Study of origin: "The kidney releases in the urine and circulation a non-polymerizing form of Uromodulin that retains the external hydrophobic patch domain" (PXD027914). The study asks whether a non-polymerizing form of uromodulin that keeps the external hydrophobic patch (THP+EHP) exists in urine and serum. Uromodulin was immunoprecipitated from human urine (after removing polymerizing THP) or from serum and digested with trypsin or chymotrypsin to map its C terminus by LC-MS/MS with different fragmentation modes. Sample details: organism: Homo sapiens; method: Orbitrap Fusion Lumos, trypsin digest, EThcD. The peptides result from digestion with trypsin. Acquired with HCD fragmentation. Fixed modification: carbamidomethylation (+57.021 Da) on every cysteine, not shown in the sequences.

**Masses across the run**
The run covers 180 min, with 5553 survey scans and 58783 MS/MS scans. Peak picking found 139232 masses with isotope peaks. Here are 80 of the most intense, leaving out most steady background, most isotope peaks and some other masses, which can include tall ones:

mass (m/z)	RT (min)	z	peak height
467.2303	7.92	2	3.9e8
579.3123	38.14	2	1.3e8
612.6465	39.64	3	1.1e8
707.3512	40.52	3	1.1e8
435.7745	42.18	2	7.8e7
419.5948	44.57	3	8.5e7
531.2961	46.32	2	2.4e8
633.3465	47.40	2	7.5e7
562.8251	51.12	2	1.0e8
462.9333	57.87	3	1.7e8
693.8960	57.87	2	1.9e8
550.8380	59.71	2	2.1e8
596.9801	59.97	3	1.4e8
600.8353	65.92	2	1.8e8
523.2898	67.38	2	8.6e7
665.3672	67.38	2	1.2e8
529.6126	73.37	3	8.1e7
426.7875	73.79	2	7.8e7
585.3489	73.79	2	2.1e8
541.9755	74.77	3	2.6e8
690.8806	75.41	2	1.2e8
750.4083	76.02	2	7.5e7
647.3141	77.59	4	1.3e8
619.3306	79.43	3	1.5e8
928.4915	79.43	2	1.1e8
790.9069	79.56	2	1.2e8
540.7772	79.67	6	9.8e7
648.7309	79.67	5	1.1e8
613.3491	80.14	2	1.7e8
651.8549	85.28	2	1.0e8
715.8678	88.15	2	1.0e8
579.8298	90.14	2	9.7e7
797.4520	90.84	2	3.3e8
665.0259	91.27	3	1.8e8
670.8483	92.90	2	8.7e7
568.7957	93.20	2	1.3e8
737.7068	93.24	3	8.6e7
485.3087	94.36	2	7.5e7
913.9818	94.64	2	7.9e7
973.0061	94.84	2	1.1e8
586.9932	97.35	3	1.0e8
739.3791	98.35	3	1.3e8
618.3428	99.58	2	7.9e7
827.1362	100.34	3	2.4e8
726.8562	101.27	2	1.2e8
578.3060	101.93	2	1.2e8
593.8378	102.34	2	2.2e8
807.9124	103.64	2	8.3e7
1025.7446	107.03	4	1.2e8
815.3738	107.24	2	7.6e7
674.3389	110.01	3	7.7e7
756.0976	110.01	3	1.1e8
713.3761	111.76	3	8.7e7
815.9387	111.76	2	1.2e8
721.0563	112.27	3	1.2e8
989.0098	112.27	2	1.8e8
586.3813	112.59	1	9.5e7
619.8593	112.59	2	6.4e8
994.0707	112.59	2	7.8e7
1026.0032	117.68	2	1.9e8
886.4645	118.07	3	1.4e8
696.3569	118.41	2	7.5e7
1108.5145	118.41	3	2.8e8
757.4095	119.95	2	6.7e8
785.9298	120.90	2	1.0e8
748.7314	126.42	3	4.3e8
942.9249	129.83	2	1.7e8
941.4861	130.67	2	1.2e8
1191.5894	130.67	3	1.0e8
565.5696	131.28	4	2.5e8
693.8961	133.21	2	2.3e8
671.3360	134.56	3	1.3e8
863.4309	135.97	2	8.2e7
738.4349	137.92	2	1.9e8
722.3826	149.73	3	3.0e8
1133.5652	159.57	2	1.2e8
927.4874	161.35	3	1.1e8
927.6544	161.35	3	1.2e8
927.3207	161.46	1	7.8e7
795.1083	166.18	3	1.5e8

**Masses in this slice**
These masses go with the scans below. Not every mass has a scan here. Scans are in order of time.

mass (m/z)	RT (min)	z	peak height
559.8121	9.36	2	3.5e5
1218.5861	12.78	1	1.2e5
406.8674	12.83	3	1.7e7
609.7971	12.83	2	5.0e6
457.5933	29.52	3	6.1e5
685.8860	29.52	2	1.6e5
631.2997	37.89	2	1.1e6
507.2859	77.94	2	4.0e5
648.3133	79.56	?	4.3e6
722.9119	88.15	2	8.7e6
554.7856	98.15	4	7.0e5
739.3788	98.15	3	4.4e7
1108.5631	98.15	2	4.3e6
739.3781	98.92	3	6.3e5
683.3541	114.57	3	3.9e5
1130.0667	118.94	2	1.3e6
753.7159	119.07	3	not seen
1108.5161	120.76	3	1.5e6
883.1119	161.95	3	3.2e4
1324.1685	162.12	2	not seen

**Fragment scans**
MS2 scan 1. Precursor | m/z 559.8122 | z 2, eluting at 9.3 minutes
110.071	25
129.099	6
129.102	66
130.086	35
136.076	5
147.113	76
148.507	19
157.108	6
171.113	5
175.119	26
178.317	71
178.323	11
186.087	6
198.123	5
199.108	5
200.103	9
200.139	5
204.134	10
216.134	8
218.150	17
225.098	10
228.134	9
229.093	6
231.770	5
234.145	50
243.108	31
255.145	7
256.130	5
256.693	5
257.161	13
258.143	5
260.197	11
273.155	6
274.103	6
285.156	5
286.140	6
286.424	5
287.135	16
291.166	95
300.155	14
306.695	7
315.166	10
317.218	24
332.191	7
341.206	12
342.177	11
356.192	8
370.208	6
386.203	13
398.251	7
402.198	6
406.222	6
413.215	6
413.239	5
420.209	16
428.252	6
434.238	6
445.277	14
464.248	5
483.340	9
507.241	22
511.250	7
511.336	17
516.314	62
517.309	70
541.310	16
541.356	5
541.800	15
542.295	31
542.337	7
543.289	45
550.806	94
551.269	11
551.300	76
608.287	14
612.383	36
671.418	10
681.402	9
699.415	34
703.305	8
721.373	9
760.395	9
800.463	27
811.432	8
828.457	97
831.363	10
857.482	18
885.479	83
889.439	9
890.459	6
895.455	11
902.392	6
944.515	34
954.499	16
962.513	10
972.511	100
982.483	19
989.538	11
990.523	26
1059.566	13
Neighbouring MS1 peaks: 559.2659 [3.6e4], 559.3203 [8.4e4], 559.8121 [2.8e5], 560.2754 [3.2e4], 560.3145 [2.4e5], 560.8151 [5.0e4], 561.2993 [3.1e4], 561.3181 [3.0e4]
Top candidate: RIQLTSEGSK (0.99)
Peak labels:
ion	m/z
y1+	147.11
y2+	234.15
y3+	291.17
y4+	420.21
y5+	507.24
y6+	608.29
y7+	721.37
y9+	962.51
b3+	398.25
b4+	511.34
b5+	612.38
b5++	306.70
b6+	699.42
b7+	828.46
b8+	885.48
b9+	972.51
y1-H2O+	129.10
y1-NH3+	130.09
y2-H2O+	216.13
y3-H2O+	273.16
y4-H2O+	402.20
b6-H2O+	681.40
b6-H2O++	341.21
b7-NH3+	811.43
b7-NH3++	406.22
b8-H2O++	434.24
b9-H2O+	954.50
a4+	483.34
a6+	671.42
a7+	800.46
a8+	857.48
a9+	944.52
precursor-H2O++	550.81
precursor-NH3++	551.30
int. SEG	274.10

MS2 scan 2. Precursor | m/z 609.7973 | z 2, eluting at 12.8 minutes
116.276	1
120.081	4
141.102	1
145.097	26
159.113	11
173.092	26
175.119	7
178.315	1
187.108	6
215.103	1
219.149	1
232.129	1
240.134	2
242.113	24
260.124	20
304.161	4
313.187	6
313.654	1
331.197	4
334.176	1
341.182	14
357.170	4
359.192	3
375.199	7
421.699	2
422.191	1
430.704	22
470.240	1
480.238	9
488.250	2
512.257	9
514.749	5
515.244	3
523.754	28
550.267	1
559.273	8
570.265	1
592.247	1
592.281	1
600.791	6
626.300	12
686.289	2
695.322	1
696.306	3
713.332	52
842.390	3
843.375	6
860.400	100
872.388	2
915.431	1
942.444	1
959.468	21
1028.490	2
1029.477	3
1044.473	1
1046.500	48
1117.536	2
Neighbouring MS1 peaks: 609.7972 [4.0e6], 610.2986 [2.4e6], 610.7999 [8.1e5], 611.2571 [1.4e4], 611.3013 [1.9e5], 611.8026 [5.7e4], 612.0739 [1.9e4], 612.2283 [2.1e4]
Top candidate: TASVFSNHAER (0.99)
Peak labels:
ion	m/z
y1+	175.12
y2+	304.16
y3+	375.20
y4+	512.26
y5+	626.30
y5++	313.65
y6+	713.33
y6++	357.17
y7+	860.40
y7++	430.70
y8+	959.47
y8++	480.24
y9+	1046.50
y9++	523.75
y10+	1117.54
y10++	559.27
b2+	173.09
b3+	260.12
b4+	359.19
b9+	915.43
b10+	1044.47
y6-H2O+	695.32
y6-NH3+	696.31
y7-H2O+	842.39
y7-NH3+	843.38
y7-H2O++	421.70
y7-NH3++	422.19
y8-NH3+	942.44
y9-H2O+	1028.49
y9-NH3+	1029.48
y9-H2O++	514.75
y9-NH3++	515.24
y10-H2O++	550.27
b3-H2O+	242.11
b4-H2O+	341.18
b5-H2O+	488.25
a2+	145.10
a3+	232.13
a4+	331.20
precursor-H2O++	600.79
int. SV-CO	159.11
int. SV	187.11
int. SVF	334.18
imm. F	120.08

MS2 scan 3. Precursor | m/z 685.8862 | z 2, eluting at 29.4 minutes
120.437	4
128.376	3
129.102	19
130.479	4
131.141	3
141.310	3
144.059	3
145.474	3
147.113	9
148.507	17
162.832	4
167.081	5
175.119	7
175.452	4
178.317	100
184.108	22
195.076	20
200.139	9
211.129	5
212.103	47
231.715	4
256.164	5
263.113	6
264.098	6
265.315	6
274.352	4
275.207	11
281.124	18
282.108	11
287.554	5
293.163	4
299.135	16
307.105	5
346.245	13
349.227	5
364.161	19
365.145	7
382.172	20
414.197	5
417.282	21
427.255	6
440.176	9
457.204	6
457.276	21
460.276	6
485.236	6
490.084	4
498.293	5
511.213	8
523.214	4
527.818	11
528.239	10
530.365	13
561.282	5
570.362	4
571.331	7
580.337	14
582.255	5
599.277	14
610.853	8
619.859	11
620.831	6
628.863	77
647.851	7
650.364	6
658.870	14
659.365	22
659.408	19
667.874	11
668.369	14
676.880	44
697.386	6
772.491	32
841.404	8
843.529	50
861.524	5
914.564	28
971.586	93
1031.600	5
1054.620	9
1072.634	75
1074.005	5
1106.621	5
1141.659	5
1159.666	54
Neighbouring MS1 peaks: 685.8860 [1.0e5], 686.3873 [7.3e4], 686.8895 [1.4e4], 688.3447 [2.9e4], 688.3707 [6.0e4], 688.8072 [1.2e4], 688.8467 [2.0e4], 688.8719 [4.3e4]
Top candidate: NPSTGAAIEIAAKK (0.99)
Peak labels:
ion	m/z
y1+	147.11
y2+	275.21
y3+	346.25
y4+	417.28
y5+	530.37
y6+	659.41
y7+	772.49
y8+	843.53
y9+	914.56
y10+	971.59
y11+	1072.63
y12+	1159.67
y12++	580.34
y13++	628.86
b2+	212.10
b3+	299.14
b5+	457.20
b6+	528.24
b7+	599.28
b9+	841.40
y1-H2O+	129.10
y11-H2O+	1054.62
y11-H2O++	527.82
y12-H2O+	1141.66
y12-H2O++	571.33
y13-H2O++	619.86
b2-NH3+	195.08
b3-H2O+	281.12
b3-NH3+	282.11
b4-H2O+	382.17
b5-NH3+	440.18
b6-NH3+	511.21
b7-NH3+	582.26
a2+	184.11
precursor-H2O++	676.88
int. AK	200.14
int. AAI	256.16
int. PSTGA	414.20
int. AIEI	427.26
int. PSTGAA	485.24

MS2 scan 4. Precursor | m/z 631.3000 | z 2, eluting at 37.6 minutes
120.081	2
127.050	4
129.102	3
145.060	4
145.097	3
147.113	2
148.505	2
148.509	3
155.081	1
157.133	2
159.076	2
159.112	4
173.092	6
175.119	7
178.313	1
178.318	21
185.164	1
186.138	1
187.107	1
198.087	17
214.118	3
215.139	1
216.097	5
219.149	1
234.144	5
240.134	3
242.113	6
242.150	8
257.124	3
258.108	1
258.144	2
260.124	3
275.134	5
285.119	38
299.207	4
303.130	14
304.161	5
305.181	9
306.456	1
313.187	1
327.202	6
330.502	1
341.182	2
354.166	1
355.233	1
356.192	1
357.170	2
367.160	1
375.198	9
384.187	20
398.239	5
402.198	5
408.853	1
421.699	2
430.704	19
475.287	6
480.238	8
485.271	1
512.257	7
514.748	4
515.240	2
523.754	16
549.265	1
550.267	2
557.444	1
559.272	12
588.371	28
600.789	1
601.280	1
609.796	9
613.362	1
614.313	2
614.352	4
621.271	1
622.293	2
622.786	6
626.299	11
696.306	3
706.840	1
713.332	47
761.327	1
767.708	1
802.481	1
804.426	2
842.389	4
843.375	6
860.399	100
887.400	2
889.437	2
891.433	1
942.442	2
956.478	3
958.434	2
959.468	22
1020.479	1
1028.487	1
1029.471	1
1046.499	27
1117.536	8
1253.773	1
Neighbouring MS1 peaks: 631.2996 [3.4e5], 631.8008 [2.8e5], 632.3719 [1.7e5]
Relative to scan 2, the neutral mass is about 43.01 Da heavier. Shared peaks include scan 2's y7+, y7++, y8+, y8++, y9+, y9++, y10+ and y10++. Moved by the same mass: that scan's b2+ to 216.10, b3+ to 303.13, b4+ to 402.20, b9+ to 958.43.
Top candidate: [Carbamyl]-TASVFSNHAER (0.90)
Peak labels:
ion	m/z
y1+	175.12
y2+	304.16
y3+	375.20
y4+	512.26
y5+	626.30
y6+	713.33
y6++	357.17
y7+	860.40
y7++	430.70
y8+	959.47
y8++	480.24
y9+	1046.50
y9++	523.75
y10+	1117.54
y10++	559.27
b1+	145.06
b2+	216.10
b3+	303.13
b4+	402.20
b5+	549.27
b8+	887.40
b9+	958.43
y6-NH3+	696.31
y7-H2O+	842.39
y7-NH3+	843.38
y7-H2O++	421.70
y8-NH3+	942.44
y9-H2O+	1028.49
y9-NH3+	1029.47
y9-H2O++	514.75
y9-NH3++	515.24
y10-H2O++	550.27
b2-H2O+	198.09
b3-H2O+	285.12
b4-H2O+	384.19
a3+	275.13
precursor-H2O++	622.29
precursor-NH3++	622.79
int. AS	159.08
int. SV-CO	159.11
int. SV	187.11
int. ASV-H2O	240.13
int. ASV	258.14
imm. F	120.08

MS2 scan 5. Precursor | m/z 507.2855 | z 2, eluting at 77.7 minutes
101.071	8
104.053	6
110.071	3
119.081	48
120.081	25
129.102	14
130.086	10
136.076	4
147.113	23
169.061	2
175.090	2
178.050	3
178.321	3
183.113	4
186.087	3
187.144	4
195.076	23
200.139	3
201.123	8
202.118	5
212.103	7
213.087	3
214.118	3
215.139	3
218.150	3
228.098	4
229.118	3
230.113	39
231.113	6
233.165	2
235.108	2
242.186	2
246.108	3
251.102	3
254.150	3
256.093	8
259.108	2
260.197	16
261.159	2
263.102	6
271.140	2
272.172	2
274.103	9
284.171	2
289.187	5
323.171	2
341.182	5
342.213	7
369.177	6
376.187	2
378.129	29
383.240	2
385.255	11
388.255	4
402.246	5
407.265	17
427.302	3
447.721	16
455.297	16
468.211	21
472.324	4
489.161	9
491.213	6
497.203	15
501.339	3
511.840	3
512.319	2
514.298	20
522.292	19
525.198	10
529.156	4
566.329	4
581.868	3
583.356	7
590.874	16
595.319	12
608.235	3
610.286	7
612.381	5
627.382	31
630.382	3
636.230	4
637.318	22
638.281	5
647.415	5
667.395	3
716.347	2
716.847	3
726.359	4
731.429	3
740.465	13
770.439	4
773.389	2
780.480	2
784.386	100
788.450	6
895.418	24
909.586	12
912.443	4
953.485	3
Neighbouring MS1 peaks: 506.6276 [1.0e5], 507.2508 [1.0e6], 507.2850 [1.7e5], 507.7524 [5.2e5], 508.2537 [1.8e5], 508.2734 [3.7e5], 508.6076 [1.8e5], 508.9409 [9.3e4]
Top candidate: DGTLIEIRP (0.90)
Peak labels:
ion	m/z
y2+	272.17
y3+	385.26
y4+	514.30
y5+	627.38
y6+	740.47
b3+	274.10
b3-H2O+	256.09
b4-H2O+	369.18
a3+	246.11
Another precursor seems to contribute: KGGVLQFGTELVAAK (3+), giving y1+ 147.11, y2+ 218.15, y3+ 289.19, b4+ 342.21, y4+ 388.26, b5+ 455.30, y5+ 501.34, b6+ 583.36, y6+ 630.38, y7+ 731.43, y8+ 788.45

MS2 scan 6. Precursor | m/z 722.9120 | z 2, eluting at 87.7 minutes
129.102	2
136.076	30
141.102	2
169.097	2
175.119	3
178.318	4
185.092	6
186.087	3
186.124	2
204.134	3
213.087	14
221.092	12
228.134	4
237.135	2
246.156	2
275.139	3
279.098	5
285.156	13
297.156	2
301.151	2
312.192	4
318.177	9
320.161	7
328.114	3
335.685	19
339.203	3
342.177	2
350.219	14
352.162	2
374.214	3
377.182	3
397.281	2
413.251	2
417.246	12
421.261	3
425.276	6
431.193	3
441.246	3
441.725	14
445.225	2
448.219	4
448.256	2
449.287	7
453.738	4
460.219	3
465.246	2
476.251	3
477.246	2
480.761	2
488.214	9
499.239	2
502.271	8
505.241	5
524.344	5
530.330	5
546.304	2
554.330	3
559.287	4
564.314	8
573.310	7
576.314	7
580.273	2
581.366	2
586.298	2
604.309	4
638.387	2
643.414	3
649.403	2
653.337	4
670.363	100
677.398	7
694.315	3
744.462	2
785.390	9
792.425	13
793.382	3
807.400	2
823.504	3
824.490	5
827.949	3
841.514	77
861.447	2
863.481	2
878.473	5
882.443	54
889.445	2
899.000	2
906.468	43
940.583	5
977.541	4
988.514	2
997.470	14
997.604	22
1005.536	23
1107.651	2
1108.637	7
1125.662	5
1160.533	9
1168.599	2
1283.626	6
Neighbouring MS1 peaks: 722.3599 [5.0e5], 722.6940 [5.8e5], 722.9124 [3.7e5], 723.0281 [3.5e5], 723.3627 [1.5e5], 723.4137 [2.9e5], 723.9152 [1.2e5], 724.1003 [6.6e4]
Top candidate: YGVQGVPTLIVNGK (0.99)
Peak labels:
ion	m/z
y2+	204.13
y3+	318.18
y4+	417.25
y5+	530.33
y6+	643.41
y7+	744.46
y8+	841.51
y8++	421.26
y9+	940.58
y10+	997.60
y11+	1125.66
b2+	221.09
b3+	320.16
b4+	448.22
b5+	505.24
b6+	604.31
y1-H2O+	129.10
y2-H2O+	186.12
y3-NH3+	301.15
y8-H2O+	823.50
y8-NH3+	824.49
y11-H2O+	1107.65
y11-NH3+	1108.64
y11-H2O++	554.33
b4-NH3+	431.19
b5-NH3+	488.21
b6-H2O+	586.30
b8-NH3+	785.39
a5+	477.25
a6+	576.31
int. GVQ	285.16
int. PTL	312.19
int. GVQG	342.18
int. PTLI	425.28
int. PTLIV	524.34
int. PTLIVN	638.39
imm. Y	136.08
Another precursor seems to contribute: VLHVDLDNVYDPDPAQQAR (3+), giving y1+ 175.12, y2+ 246.16, b3+ 350.22, y3+ 374.21, b4+ 449.29, y4+ 502.27, b5+ 564.31, y5+ 573.31, y6+ 670.36, b6+ 677.40, b7+ 792.43, y8+ 882.44, b8+ 906.47, y9+ 997.47, b9+ 1005.54, y10+ 1160.53, b10+ 1168.60, b11+ 1283.63

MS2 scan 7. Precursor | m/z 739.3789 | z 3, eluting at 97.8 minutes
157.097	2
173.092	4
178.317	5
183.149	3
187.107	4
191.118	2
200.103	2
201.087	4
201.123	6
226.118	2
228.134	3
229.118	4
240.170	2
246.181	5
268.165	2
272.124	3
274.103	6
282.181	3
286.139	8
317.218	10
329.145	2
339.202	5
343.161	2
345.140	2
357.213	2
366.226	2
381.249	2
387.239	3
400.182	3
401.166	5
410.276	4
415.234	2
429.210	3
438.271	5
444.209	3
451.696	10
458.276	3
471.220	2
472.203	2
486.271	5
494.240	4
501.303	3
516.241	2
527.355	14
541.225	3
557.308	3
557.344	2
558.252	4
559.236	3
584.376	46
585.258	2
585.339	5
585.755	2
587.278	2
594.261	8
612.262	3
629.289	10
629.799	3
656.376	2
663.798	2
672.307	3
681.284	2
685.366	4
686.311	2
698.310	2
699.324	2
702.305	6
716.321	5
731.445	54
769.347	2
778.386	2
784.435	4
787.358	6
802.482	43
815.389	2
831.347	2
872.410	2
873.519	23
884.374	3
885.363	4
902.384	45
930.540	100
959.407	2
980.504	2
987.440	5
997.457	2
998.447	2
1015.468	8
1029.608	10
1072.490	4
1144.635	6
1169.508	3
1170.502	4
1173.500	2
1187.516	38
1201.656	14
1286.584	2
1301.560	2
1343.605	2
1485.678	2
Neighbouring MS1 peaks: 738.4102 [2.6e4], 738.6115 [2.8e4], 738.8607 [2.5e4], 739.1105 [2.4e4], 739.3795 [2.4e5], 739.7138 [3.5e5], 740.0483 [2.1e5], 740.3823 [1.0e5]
Top candidate: AEKDNASADIGDVGAAFGPIAVK (0.99)
Peak labels:
ion	m/z
y2+	246.18
y3+	317.22
y5+	527.36
y6+	584.38
y7+	731.45
y7++	366.23
y8+	802.48
y9+	873.52
y10+	930.54
y11+	1029.61
y12+	1144.64
y13+	1201.66
b2+	201.09
b4+	444.21
b5+	558.25
b6+	629.29
b7+	716.32
b8+	787.36
b9+	902.38
b9++	451.70
b10+	1015.47
b11+	1072.49
b12+	1187.52
b12++	594.26
b13+	1286.58
b14+	1343.61
b14++	672.31
b16+	1485.68
b5-NH3+	541.23
b6-NH3+	612.26
b7-H2O+	698.31
b8-H2O+	769.35
b9-H2O+	884.37
b9-NH3+	885.36
b10-H2O+	997.46
b10-NH3+	998.45
b12-H2O+	1169.51
b12-H2O++	585.26
b14-NH3++	663.80
a2+	173.09
int. VG	157.10
int. GAA	200.10
int. DI-CO	201.12
int. VGA	228.13
int. DI	229.12
int. GPI	268.17
int. GDV	272.12
int. SAD	274.10
int. PIA	282.18
int. DIG	286.14
int. GDVG	329.15
int. GPIA	339.20
int. DVGA	343.16
int. ASAD	345.14
int. PIAV	381.25
int. DIGD	401.17
int. FGPI	415.23
int. KDNA	429.21
b12-H2O++ isotope	585.76
b12-H2O+ isotope	1170.50

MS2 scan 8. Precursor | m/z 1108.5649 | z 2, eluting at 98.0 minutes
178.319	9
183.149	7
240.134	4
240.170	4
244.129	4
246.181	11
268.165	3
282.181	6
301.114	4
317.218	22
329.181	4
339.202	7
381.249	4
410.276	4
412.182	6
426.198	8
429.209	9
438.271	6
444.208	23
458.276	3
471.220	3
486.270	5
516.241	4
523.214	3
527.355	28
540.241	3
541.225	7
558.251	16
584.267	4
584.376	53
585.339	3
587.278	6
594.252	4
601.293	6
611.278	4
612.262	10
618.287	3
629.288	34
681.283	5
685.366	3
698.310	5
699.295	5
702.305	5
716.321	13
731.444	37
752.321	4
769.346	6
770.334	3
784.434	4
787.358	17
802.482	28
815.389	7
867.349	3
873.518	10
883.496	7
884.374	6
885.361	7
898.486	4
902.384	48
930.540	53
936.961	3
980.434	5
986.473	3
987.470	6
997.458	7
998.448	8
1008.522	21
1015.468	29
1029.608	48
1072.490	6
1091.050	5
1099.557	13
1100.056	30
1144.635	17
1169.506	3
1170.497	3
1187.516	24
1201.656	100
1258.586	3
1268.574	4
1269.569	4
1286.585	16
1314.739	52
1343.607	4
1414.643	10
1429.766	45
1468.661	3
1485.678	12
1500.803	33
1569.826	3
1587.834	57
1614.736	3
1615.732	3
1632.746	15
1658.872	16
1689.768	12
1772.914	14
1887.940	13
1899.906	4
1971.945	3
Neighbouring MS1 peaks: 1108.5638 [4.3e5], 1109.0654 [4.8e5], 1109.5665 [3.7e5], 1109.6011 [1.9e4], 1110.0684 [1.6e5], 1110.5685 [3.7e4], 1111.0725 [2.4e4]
The same neutral mass as scan 7, at another charge and at about the same time. Recurring here: that scan's y6+, y7+, y8+, y9+, y10+, y11+, y12+ and y13+.
Top candidate: AEKDNASADIGDVGAAFGPIAVK (0.99)
Peak labels:
ion	m/z
y2+	246.18
y3+	317.22
y5+	527.36
y6+	584.38
y7+	731.44
y8+	802.48
y9+	873.52
y10+	930.54
y11+	1029.61
y12+	1144.64
y13+	1201.66
y14+	1314.74
y15+	1429.77
y16+	1500.80
y17+	1587.83
y18+	1658.87
y19+	1772.91
y20+	1887.94
y21++	1008.52
b3+	329.18
b4+	444.21
b5+	558.25
b6+	629.29
b7+	716.32
b8+	787.36
b9+	902.38
b10+	1015.47
b11+	1072.49
b12+	1187.52
b13+	1286.59
b14+	1343.61
b15+	1414.64
b16+	1485.68
b17+	1632.75
b18+	1689.77
b20+	1899.91
y17-H2O+	1569.83
b4-H2O+	426.20
b5-H2O+	540.24
b5-NH3+	541.23
b6-H2O+	611.28
b6-NH3+	612.26
b7-H2O+	698.31
b7-NH3+	699.30
b8-H2O+	769.35
b8-NH3+	770.33
b9-H2O+	884.37
b9-NH3+	885.36
b10-H2O+	997.46
b10-NH3+	998.45
b12-H2O+	1169.51
b12-NH3+	1170.50
b13-H2O+	1268.57
b13-NH3+	1269.57
b16-NH3+	1468.66
b17-H2O+	1614.74
b17-NH3+	1615.73
a6+	601.29
a10+	987.47
a13+	1258.59
precursor-H2O++	1099.56
precursor-NH3++	1100.06
int. KD	244.13
int. GPI	268.17
int. PIA	282.18
int. DNA	301.11
int. GPIA	339.20
int. PIAV	381.25
int. KDNA	429.21

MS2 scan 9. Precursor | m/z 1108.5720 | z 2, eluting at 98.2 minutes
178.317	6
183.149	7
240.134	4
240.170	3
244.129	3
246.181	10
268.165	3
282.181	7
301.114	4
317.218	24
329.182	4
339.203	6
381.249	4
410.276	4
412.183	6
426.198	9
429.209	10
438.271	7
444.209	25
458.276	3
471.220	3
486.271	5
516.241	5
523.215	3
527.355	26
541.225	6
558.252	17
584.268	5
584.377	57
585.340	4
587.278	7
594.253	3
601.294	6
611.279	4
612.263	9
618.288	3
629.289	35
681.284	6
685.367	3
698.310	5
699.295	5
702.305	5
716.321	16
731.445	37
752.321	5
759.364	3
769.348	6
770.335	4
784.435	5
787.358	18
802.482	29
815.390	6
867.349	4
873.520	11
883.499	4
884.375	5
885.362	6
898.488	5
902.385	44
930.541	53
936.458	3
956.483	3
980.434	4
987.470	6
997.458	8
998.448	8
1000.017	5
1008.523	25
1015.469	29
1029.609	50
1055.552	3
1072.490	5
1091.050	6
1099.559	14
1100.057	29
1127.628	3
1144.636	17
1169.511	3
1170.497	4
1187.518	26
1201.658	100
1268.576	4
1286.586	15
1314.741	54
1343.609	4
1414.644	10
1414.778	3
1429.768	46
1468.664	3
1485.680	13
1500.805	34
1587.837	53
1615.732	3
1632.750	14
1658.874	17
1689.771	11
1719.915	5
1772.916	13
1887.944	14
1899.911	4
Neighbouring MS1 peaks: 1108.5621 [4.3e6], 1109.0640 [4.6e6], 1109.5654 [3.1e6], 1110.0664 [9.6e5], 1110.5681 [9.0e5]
The same precursor as scan 8 and at about the same time. Recurring here: that scan's y14+, y15+, y16+, y17+, y18+, y19+, y20+ and y21++.
Top candidate: AEKDNASADIGDVGAAFGPIAVK (0.90)
Peak labels:
ion	m/z
y2+	246.18
y3+	317.22
y5+	527.36
y6+	584.38
y7+	731.45
y8+	802.48
y9+	873.52
y10+	930.54
y11+	1029.61
y12+	1144.64
y13+	1201.66
y14+	1314.74
y15+	1429.77
y16+	1500.81
y17+	1587.84
y18+	1658.87
y19+	1772.92
y20+	1887.94
y21++	1008.52
b3+	329.18
b4+	444.21
b5+	558.25
b6+	629.29
b7+	716.32
b8+	787.36
b9+	902.39
b10+	1015.47
b11+	1072.49
b12+	1187.52
b13+	1286.59
b14+	1343.61
b15+	1414.64
b16+	1485.68
b17+	1632.75
b18+	1689.77
b20+	1899.91
y21-NH3++	1000.02
b4-H2O+	426.20
b5-NH3+	541.23
b6-H2O+	611.28
b6-NH3+	612.26
b7-H2O+	698.31
b7-NH3+	699.30
b8-H2O+	769.35
b8-NH3+	770.34
b9-H2O+	884.38
b9-NH3+	885.36
b10-H2O+	997.46
b10-NH3+	998.45
b12-H2O+	1169.51
b12-NH3+	1170.50
b13-H2O+	1268.58
b16-NH3+	1468.66
b17-NH3+	1615.73
a6+	601.29
a8+	759.36
a10+	987.47
precursor-H2O++	1099.56
precursor-NH3++	1100.06
int. KD	244.13
int. GPI	268.17
int. PIA	282.18
int. DNA	301.11
int. GPIA	339.20
int. PIAV	381.25
int. KDNA	429.21

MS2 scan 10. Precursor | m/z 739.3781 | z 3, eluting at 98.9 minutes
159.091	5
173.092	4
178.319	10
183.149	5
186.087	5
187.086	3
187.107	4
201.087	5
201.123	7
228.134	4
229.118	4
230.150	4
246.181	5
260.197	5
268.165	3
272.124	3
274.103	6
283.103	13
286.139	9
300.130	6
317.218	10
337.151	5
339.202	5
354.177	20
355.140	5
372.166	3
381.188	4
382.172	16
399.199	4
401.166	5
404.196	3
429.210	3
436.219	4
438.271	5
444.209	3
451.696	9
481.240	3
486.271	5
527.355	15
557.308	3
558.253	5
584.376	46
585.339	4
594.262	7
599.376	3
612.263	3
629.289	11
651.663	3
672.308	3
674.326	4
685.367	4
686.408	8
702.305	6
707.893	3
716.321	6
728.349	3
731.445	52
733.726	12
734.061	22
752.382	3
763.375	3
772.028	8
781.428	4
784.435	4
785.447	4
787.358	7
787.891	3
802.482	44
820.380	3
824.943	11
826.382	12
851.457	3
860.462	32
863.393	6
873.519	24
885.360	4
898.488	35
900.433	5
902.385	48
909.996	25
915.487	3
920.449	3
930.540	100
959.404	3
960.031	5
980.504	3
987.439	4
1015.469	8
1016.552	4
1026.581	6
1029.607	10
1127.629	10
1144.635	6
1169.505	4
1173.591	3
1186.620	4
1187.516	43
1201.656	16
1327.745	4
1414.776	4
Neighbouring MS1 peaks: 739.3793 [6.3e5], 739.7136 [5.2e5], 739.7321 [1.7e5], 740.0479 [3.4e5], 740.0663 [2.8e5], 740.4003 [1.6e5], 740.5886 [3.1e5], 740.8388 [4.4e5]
Same precursor as scan 7. Recurring here: scan 7's y6+, y7+, y8+, y9+, y10+, y11+, y12+ and y13+.
Top candidate: AEKDNASADIGDVGAAFGPIAVK (0.99)
Peak labels:
ion	m/z
y2+	246.18
y3+	317.22
y5+	527.36
y6+	584.38
y7+	731.45
y8+	802.48
y9+	873.52
y10+	930.54
y11+	1029.61
y12+	1144.64
y13+	1201.66
b2+	201.09
b4+	444.21
b5+	558.25
b6+	629.29
b7+	716.32
b8+	787.36
b9+	902.39
b9++	451.70
b10+	1015.47
b12+	1187.52
b12++	594.26
b14++	672.31
b6-NH3+	612.26
b9-NH3+	885.36
b12-H2O+	1169.51
a2+	173.09
int. DI-CO	201.12
int. VGA	228.13
int. DI	229.12
int. GPI	268.17
int. GDV	272.12
int. SAD	274.10
int. DIG	286.14
int. GPIA	339.20
int. DIGD	401.17
int. KDNA	429.21
Another precursor seems to contribute: QGNVVASFSSLTKPDSPELIK (3+), giving b2+ 186.09, y2+ 260.20, b3+ 300.13, b4+ 399.20, y5+ 599.38, y6+ 686.41, y8+ 898.49, y9+ 1026.58, y10+ 1127.63, y12+ 1327.75, y13+ 1414.78

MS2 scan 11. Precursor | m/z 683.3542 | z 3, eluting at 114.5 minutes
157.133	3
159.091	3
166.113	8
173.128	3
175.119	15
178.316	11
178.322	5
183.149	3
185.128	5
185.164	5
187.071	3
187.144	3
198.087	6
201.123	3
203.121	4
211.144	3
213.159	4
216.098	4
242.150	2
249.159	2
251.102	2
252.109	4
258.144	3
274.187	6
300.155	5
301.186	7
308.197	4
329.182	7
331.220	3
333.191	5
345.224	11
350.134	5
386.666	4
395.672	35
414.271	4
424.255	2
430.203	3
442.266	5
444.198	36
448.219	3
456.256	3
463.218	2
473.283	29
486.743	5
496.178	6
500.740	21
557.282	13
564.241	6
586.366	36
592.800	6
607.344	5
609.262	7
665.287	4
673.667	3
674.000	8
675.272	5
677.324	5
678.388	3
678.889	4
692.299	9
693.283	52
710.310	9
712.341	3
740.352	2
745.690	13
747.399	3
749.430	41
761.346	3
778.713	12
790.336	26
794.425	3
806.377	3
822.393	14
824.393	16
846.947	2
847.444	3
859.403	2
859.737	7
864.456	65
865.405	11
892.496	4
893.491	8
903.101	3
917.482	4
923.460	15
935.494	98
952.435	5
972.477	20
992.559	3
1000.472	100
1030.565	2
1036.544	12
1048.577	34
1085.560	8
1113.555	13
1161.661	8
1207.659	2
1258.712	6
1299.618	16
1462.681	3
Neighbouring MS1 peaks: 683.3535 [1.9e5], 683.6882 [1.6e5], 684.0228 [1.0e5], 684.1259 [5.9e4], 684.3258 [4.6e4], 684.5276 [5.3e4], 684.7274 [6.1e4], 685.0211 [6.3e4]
Top candidate: YRDEEPPLIADYIQAVR (0.99)
Peak labels:
ion	m/z
y1+	175.12
y2+	274.19
y3+	345.22
y4+	473.28
y5+	586.37
y6+	749.43
y7+	864.46
y8+	935.49
y9+	1048.58
y10+	1161.66
y11+	1258.71
y12++	678.39
b4+	564.24
b5+	693.28
b6+	790.34
b6++	395.67
b7++	444.20
b8+	1000.47
b8++	500.74
b9+	1113.56
b9++	557.28
b10++	592.80
b11+	1299.62
b12+	1462.68
y4-NH3+	456.26
y8-H2O+	917.48
y9-H2O+	1030.57
b5-H2O+	675.27
b6-H2O++	386.67
a5+	665.29
a8+	972.48
a9+	1085.56
int. IA-CO	157.13
int. PL-CO	183.15
int. IA	185.13
int. AD	187.07
int. PL	211.14
int. IQ	242.15
int. IAD	300.16
int. PPL	308.20
int. ADY	350.13
int. IADY	463.22
int. PPLIAD	607.34
y12++ isotope	678.89
Another precursor seems to contribute: ASGLLVFTQDWK (2+), giving b3+ 216.10, b4+ 329.18, y2+ 333.19, b5+ 442.27, y3+ 448.22, y5+ 677.32, y6+ 824.39, y7+ 923.46, y8+ 1036.54

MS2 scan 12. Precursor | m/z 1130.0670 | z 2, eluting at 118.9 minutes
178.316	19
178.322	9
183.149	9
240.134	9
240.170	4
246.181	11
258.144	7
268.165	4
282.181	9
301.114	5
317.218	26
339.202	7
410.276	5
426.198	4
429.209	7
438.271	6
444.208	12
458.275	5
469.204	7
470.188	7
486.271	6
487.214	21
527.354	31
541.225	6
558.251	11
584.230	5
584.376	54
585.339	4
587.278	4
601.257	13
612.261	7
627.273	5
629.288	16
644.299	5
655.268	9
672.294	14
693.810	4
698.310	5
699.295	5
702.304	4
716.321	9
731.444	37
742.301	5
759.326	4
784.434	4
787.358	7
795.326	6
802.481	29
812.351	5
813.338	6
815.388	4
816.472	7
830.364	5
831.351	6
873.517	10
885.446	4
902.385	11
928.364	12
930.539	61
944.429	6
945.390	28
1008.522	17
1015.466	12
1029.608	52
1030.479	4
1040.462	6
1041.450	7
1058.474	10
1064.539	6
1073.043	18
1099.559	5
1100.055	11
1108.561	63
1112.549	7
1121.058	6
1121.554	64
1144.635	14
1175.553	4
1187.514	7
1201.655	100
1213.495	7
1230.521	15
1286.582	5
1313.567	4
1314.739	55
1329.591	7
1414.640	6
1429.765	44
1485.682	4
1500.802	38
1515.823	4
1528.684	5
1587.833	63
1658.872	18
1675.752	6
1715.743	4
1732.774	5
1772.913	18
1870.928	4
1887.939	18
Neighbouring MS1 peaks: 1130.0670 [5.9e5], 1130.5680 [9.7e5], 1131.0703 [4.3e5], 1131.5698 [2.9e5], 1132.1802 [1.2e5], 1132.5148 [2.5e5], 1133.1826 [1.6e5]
Relative to scan 9, this peptide measures about 42.99 Da heavier. Shared peaks include scan 9's y14+, y15+, y16+, y17+, y18+, y19+, y20+ and y21++. Shifted by that mass: that scan's b5+ to 601.26, b6+ to 672.29, b7+ to 759.33, b8+ to 830.36, b9+ to 945.39.
Top candidate: [Carbamyl]-AEKDNASADIGDVGAAFGPIAVK (0.90)
Peak labels:
ion	m/z
y2+	246.18
y3+	317.22
y5+	527.35
y6+	584.38
y7+	731.44
y8+	802.48
y9+	873.52
y10+	930.54
y11+	1029.61
y12+	1144.64
y13+	1201.66
y14+	1314.74
y15+	1429.77
y16+	1500.80
y17+	1587.83
y18+	1658.87
y19+	1772.91
y20+	1887.94
y21++	1008.52
y22++	1073.04
b4+	487.21
b5+	601.26
b6+	672.29
b7+	759.33
b8+	830.36
b9+	945.39
b10+	1058.47
b11++	558.25
b12+	1230.52
b13+	1329.59
b14++	693.81
b16+	1528.68
b17+	1675.75
b18+	1732.77
y20-NH3+	1870.93
y22-NH3++	1064.54
b4-H2O+	469.20
b4-NH3+	470.19
b5-NH3+	584.23
b6-NH3+	655.27
b7-NH3+	742.30
b8-H2O+	812.35
b8-NH3+	813.34
b9-NH3+	928.36
b10-H2O+	1040.46
b10-NH3+	1041.45
b12-NH3+	1213.50
b18-NH3+	1715.74
a6+	644.30
a10+	1030.48
precursor-H2O++	1121.06
precursor-NH3++	1121.55
int. EK-H2O	240.13
int. EK	258.14
int. GPI	268.17
int. PIA	282.18
int. DNA	301.11
int. GPIA	339.20
int. KDNA	429.21

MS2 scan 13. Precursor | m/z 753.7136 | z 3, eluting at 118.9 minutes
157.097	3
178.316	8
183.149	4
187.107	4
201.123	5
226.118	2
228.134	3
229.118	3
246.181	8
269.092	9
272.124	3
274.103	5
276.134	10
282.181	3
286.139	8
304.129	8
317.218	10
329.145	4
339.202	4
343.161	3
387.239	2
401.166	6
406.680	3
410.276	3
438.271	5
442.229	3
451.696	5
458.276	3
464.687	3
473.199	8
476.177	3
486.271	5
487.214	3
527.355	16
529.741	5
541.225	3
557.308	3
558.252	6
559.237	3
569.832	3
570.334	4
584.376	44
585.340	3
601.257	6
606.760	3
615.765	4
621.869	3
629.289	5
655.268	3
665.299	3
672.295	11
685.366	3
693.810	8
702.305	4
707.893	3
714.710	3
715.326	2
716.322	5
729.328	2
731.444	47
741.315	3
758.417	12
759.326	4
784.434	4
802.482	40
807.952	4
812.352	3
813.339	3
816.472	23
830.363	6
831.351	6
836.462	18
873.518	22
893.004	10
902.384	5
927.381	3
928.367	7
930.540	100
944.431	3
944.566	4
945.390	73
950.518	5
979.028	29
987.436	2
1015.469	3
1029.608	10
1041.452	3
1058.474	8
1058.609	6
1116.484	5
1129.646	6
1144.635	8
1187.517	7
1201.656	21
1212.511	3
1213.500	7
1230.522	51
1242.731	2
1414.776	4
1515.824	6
Same neutral mass as scan 12, in a different charge state and at about the same time. Shared peaks include that scan's y6+, y7+, y8+, y9+, y10+, y11+, y12+ and y13+.
Top candidate: [Carbamyl]-AEKDNASADIGDVGAAFGPIAVK (0.55)
Peak labels:
ion	m/z
y2+	246.18
y3+	317.22
y5+	527.36
y6+	584.38
y7+	731.44
y8+	802.48
y9+	873.52
y10+	930.54
y11+	1029.61
y12+	1144.64
y13+	1201.66
b4+	487.21
b5+	601.26
b6+	672.30
b7+	759.33
b8+	830.36
b9+	945.39
b9++	473.20
b10+	1058.47
b10++	529.74
b11++	558.25
b12+	1230.52
b12++	615.77
b13++	665.30
b14++	693.81
b15++	729.33
b6-NH3+	655.27
b7-H2O+	741.32
b8-H2O+	812.35
b8-NH3+	813.34
b8-H2O++	406.68
b9-H2O+	927.38
b9-NH3+	928.37
b9-NH3++	464.69
b10-NH3+	1041.45
b12-H2O+	1212.51
b12-NH3+	1213.50
b12-H2O++	606.76
int. VG	157.10
int. DI-CO	201.12
int. VGA	228.13
int. DI	229.12
int. GDV	272.12
int. SAD	274.10
int. AFG	276.13
int. PIA	282.18
int. DIG	286.14
int. GDVG	329.15
int. GPIA	339.20
int. DVGA	343.16
int. DIGD	401.17

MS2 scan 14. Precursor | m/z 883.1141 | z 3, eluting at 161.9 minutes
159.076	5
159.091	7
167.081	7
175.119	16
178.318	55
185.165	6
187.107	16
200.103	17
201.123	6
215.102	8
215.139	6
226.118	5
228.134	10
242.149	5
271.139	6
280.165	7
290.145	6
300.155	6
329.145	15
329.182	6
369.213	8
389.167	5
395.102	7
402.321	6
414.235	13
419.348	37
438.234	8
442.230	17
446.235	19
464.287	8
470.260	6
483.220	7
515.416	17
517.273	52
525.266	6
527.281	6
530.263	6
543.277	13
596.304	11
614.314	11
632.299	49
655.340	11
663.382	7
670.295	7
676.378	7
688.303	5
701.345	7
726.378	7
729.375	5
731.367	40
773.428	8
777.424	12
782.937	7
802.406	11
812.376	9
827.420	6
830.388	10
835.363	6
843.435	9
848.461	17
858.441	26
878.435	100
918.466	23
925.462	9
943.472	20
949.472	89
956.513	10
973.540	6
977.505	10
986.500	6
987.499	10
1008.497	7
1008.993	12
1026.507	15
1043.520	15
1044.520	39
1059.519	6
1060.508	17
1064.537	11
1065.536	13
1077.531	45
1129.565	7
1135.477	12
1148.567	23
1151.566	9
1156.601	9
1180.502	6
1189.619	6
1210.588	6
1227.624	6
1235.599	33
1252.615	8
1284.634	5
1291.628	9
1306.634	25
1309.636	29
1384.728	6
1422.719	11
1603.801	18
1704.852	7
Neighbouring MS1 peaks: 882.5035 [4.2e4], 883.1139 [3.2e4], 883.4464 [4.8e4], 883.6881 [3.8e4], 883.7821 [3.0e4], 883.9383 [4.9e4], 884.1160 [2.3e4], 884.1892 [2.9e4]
Top candidate: DVGGLTASEITPSLASAQAFVDAGVDR (0.99)
Peak labels:
ion	m/z
y1+	175.12
y2+	290.15
y4+	446.24
y5+	517.27
y6+	632.30
y7+	731.37
y8+	878.44
y9+	949.47
y10+	1077.53
y11+	1148.57
y12+	1235.60
y13+	1306.63
y16+	1603.80
y16++	802.41
y17+	1704.85
b2+	215.10
b4+	329.15
b5+	442.23
b6+	543.28
b7+	614.31
b8+	701.35
b9+	830.39
b10+	943.47
b11+	1044.52
y10-H2O+	1059.52
y10-NH3+	1060.51
y10-H2O++	530.26
y20-H2O++	1008.50
y20-NH3++	1008.99
b6-H2O+	525.27
b7-H2O+	596.30
b9-H2O+	812.38
b10-H2O+	925.46
b11-H2O+	1026.51
b13-H2O+	1210.59
a2+	187.11
a5+	414.24
int. AS	159.08
int. AQ	200.10
int. SL	201.12
int. LT	215.14
int. GGL	228.13
int. AQA	271.14
int. GGLT	329.18
int. PSLA	369.21
int. TASE	389.17
int. PSLASA	527.28

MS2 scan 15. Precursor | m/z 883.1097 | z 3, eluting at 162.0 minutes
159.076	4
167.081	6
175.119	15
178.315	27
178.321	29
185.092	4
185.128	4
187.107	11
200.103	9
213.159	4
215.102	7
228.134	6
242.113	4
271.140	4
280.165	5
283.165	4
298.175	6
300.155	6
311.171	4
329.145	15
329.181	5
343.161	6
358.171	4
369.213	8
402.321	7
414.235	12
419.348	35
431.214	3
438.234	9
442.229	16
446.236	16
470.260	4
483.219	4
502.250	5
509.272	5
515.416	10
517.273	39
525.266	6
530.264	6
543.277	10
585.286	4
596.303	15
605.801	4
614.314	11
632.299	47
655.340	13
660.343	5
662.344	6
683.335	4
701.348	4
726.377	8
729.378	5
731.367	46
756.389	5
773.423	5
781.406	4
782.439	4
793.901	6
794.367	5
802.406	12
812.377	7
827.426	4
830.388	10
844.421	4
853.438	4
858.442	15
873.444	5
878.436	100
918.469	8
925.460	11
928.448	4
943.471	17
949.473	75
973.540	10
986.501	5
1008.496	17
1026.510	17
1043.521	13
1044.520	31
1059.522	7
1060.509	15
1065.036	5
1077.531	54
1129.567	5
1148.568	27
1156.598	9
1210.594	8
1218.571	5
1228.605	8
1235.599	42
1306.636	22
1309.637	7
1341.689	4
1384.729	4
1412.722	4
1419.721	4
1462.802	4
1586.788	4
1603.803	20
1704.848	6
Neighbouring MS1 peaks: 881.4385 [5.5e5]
The same precursor as scan 14 and at about the same time. Recurring here: that scan's y9+, y10+, y11+, y12+, y13+, y16+, y16++ and y17+.
Top candidate: DVGGLTASEITPSLASAQAFVDAGVDR (0.99)
Peak labels:
ion	m/z
y1+	175.12
y4+	446.24
y5+	517.27
y6+	632.30
y7+	731.37
y8+	878.44
y9+	949.47
y10+	1077.53
y11+	1148.57
y12+	1235.60
y13+	1306.64
y14+	1419.72
y16+	1603.80
y16++	802.41
y17+	1704.85
b2+	215.10
b4+	329.15
b5+	442.23
b6+	543.28
b7+	614.31
b8+	701.35
b9+	830.39
b10+	943.47
b11+	1044.52
b13+	1228.61
b14+	1341.69
b15+	1412.72
y10-H2O+	1059.52
y10-NH3+	1060.51
y10-H2O++	530.26
y12-NH3+	1218.57
y16-NH3+	1586.79
y16-NH3++	793.90
y17-NH3++	844.42
y20-H2O++	1008.50
b6-H2O+	525.27
b7-H2O+	596.30
b8-H2O+	683.34
b9-H2O+	812.38
b10-H2O+	925.46
b11-H2O+	1026.51
b13-H2O+	1210.59
a2+	187.11
a5+	414.24
a15+	1384.73
int. AS	159.08
int. PS-H2O	167.08
int. PS	185.09
int. LA	185.13
int. AQ	200.10
int. GGL	228.13
int. AQA	271.14
int. PSL-H2O	280.17
int. PSL	298.18
int. GGLT	329.18
int. VDAG	343.16
int. ASAQ	358.17
int. PSLA	369.21
int. SEIT	431.21

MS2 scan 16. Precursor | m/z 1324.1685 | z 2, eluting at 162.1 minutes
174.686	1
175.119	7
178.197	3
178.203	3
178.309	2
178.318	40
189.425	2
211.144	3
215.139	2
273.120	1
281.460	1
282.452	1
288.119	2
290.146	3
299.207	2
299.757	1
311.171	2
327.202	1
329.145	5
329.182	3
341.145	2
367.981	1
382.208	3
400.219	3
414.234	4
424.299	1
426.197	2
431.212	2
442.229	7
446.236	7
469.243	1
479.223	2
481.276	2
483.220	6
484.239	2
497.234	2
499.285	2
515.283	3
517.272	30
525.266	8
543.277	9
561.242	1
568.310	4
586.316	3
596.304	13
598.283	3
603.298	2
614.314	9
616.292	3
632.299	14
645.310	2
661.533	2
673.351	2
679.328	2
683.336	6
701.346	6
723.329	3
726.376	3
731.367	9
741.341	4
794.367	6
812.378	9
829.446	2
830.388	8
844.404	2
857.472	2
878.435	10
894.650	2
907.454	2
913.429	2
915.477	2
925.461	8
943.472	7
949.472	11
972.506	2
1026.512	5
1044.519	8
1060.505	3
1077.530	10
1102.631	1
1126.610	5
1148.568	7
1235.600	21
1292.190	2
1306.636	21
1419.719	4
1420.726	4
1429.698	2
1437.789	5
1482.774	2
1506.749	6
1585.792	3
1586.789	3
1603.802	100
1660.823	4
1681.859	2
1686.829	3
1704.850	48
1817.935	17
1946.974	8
Same neutral mass as scan 14, at another charge and at about the same time. Shared peaks include that scan's y8+, y9+, y10+, y11+, y12+, y13+, y16+ and y17+.
Top candidate: DVGGLTASEITPSLASAQAFVDAGVDR (0.99)
Peak labels:
ion	m/z
y1+	175.12
y2+	290.15
y4+	446.24
y5+	517.27
y6+	632.30
y7+	731.37
y8+	878.44
y9+	949.47
y10+	1077.53
y11+	1148.57
y12+	1235.60
y13+	1306.64
y14+	1419.72
y15+	1506.75
y16+	1603.80
y17+	1704.85
y18+	1817.94
y19+	1946.97
b4+	329.15
b5+	442.23
b6+	543.28
b7+	614.31
b8+	701.35
b9+	830.39
b10+	943.47
b11+	1044.52
y2-NH3+	273.12
y10-NH3+	1060.51
y13-NH3++	645.31
y16-H2O+	1585.79
y16-NH3+	1586.79
y17-H2O+	1686.83
b6-H2O+	525.27
b7-H2O+	596.30
b8-H2O+	683.34
b9-H2O+	812.38
b10-H2O+	925.46
b11-H2O+	1026.51
a5+	414.23
a6+	515.28
a7+	586.32
a8+	673.35
a10+	915.48
int. LT	215.14
int. ASE	288.12
int. VGGL	327.20
int. GGLT	329.18
int. SEIT	431.21
y14+ isotope	1420.73

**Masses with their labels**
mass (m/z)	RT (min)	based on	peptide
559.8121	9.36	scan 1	RIQLTSEGSK
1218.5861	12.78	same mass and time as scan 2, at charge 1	TASVFSNHAER
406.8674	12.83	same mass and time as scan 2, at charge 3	TASVFSNHAER
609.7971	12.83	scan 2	TASVFSNHAER
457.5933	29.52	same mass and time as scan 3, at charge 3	NPSTGAAIEIAAKK
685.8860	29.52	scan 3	NPSTGAAIEIAAKK
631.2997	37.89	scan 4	[Carbamyl]-TASVFSNHAER
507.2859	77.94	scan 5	DGTLIEIRP
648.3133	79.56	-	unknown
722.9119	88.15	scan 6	YGVQGVPTLIVNGK
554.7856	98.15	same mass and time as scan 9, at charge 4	AEKDNASADIGDVGAAFGPIAVK
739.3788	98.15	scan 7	AEKDNASADIGDVGAAFGPIAVK
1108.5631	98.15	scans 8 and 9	AEKDNASADIGDVGAAFGPIAVK
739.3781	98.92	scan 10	AEKDNASADIGDVGAAFGPIAVK
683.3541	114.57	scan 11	YRDEEPPLIADYIQAVR
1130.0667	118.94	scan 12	[Carbamyl]-AEKDNASADIGDVGAAFGPIAVK
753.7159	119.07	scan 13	[Carbamyl]-AEKDNASADIGDVGAAFGPIAVK (uncertain)
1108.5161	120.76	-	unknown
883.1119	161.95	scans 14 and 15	DVGGLTASEITPSLASAQAFVDAGVDR
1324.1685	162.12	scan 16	DVGGLTASEITPSLASAQAFVDAGVDR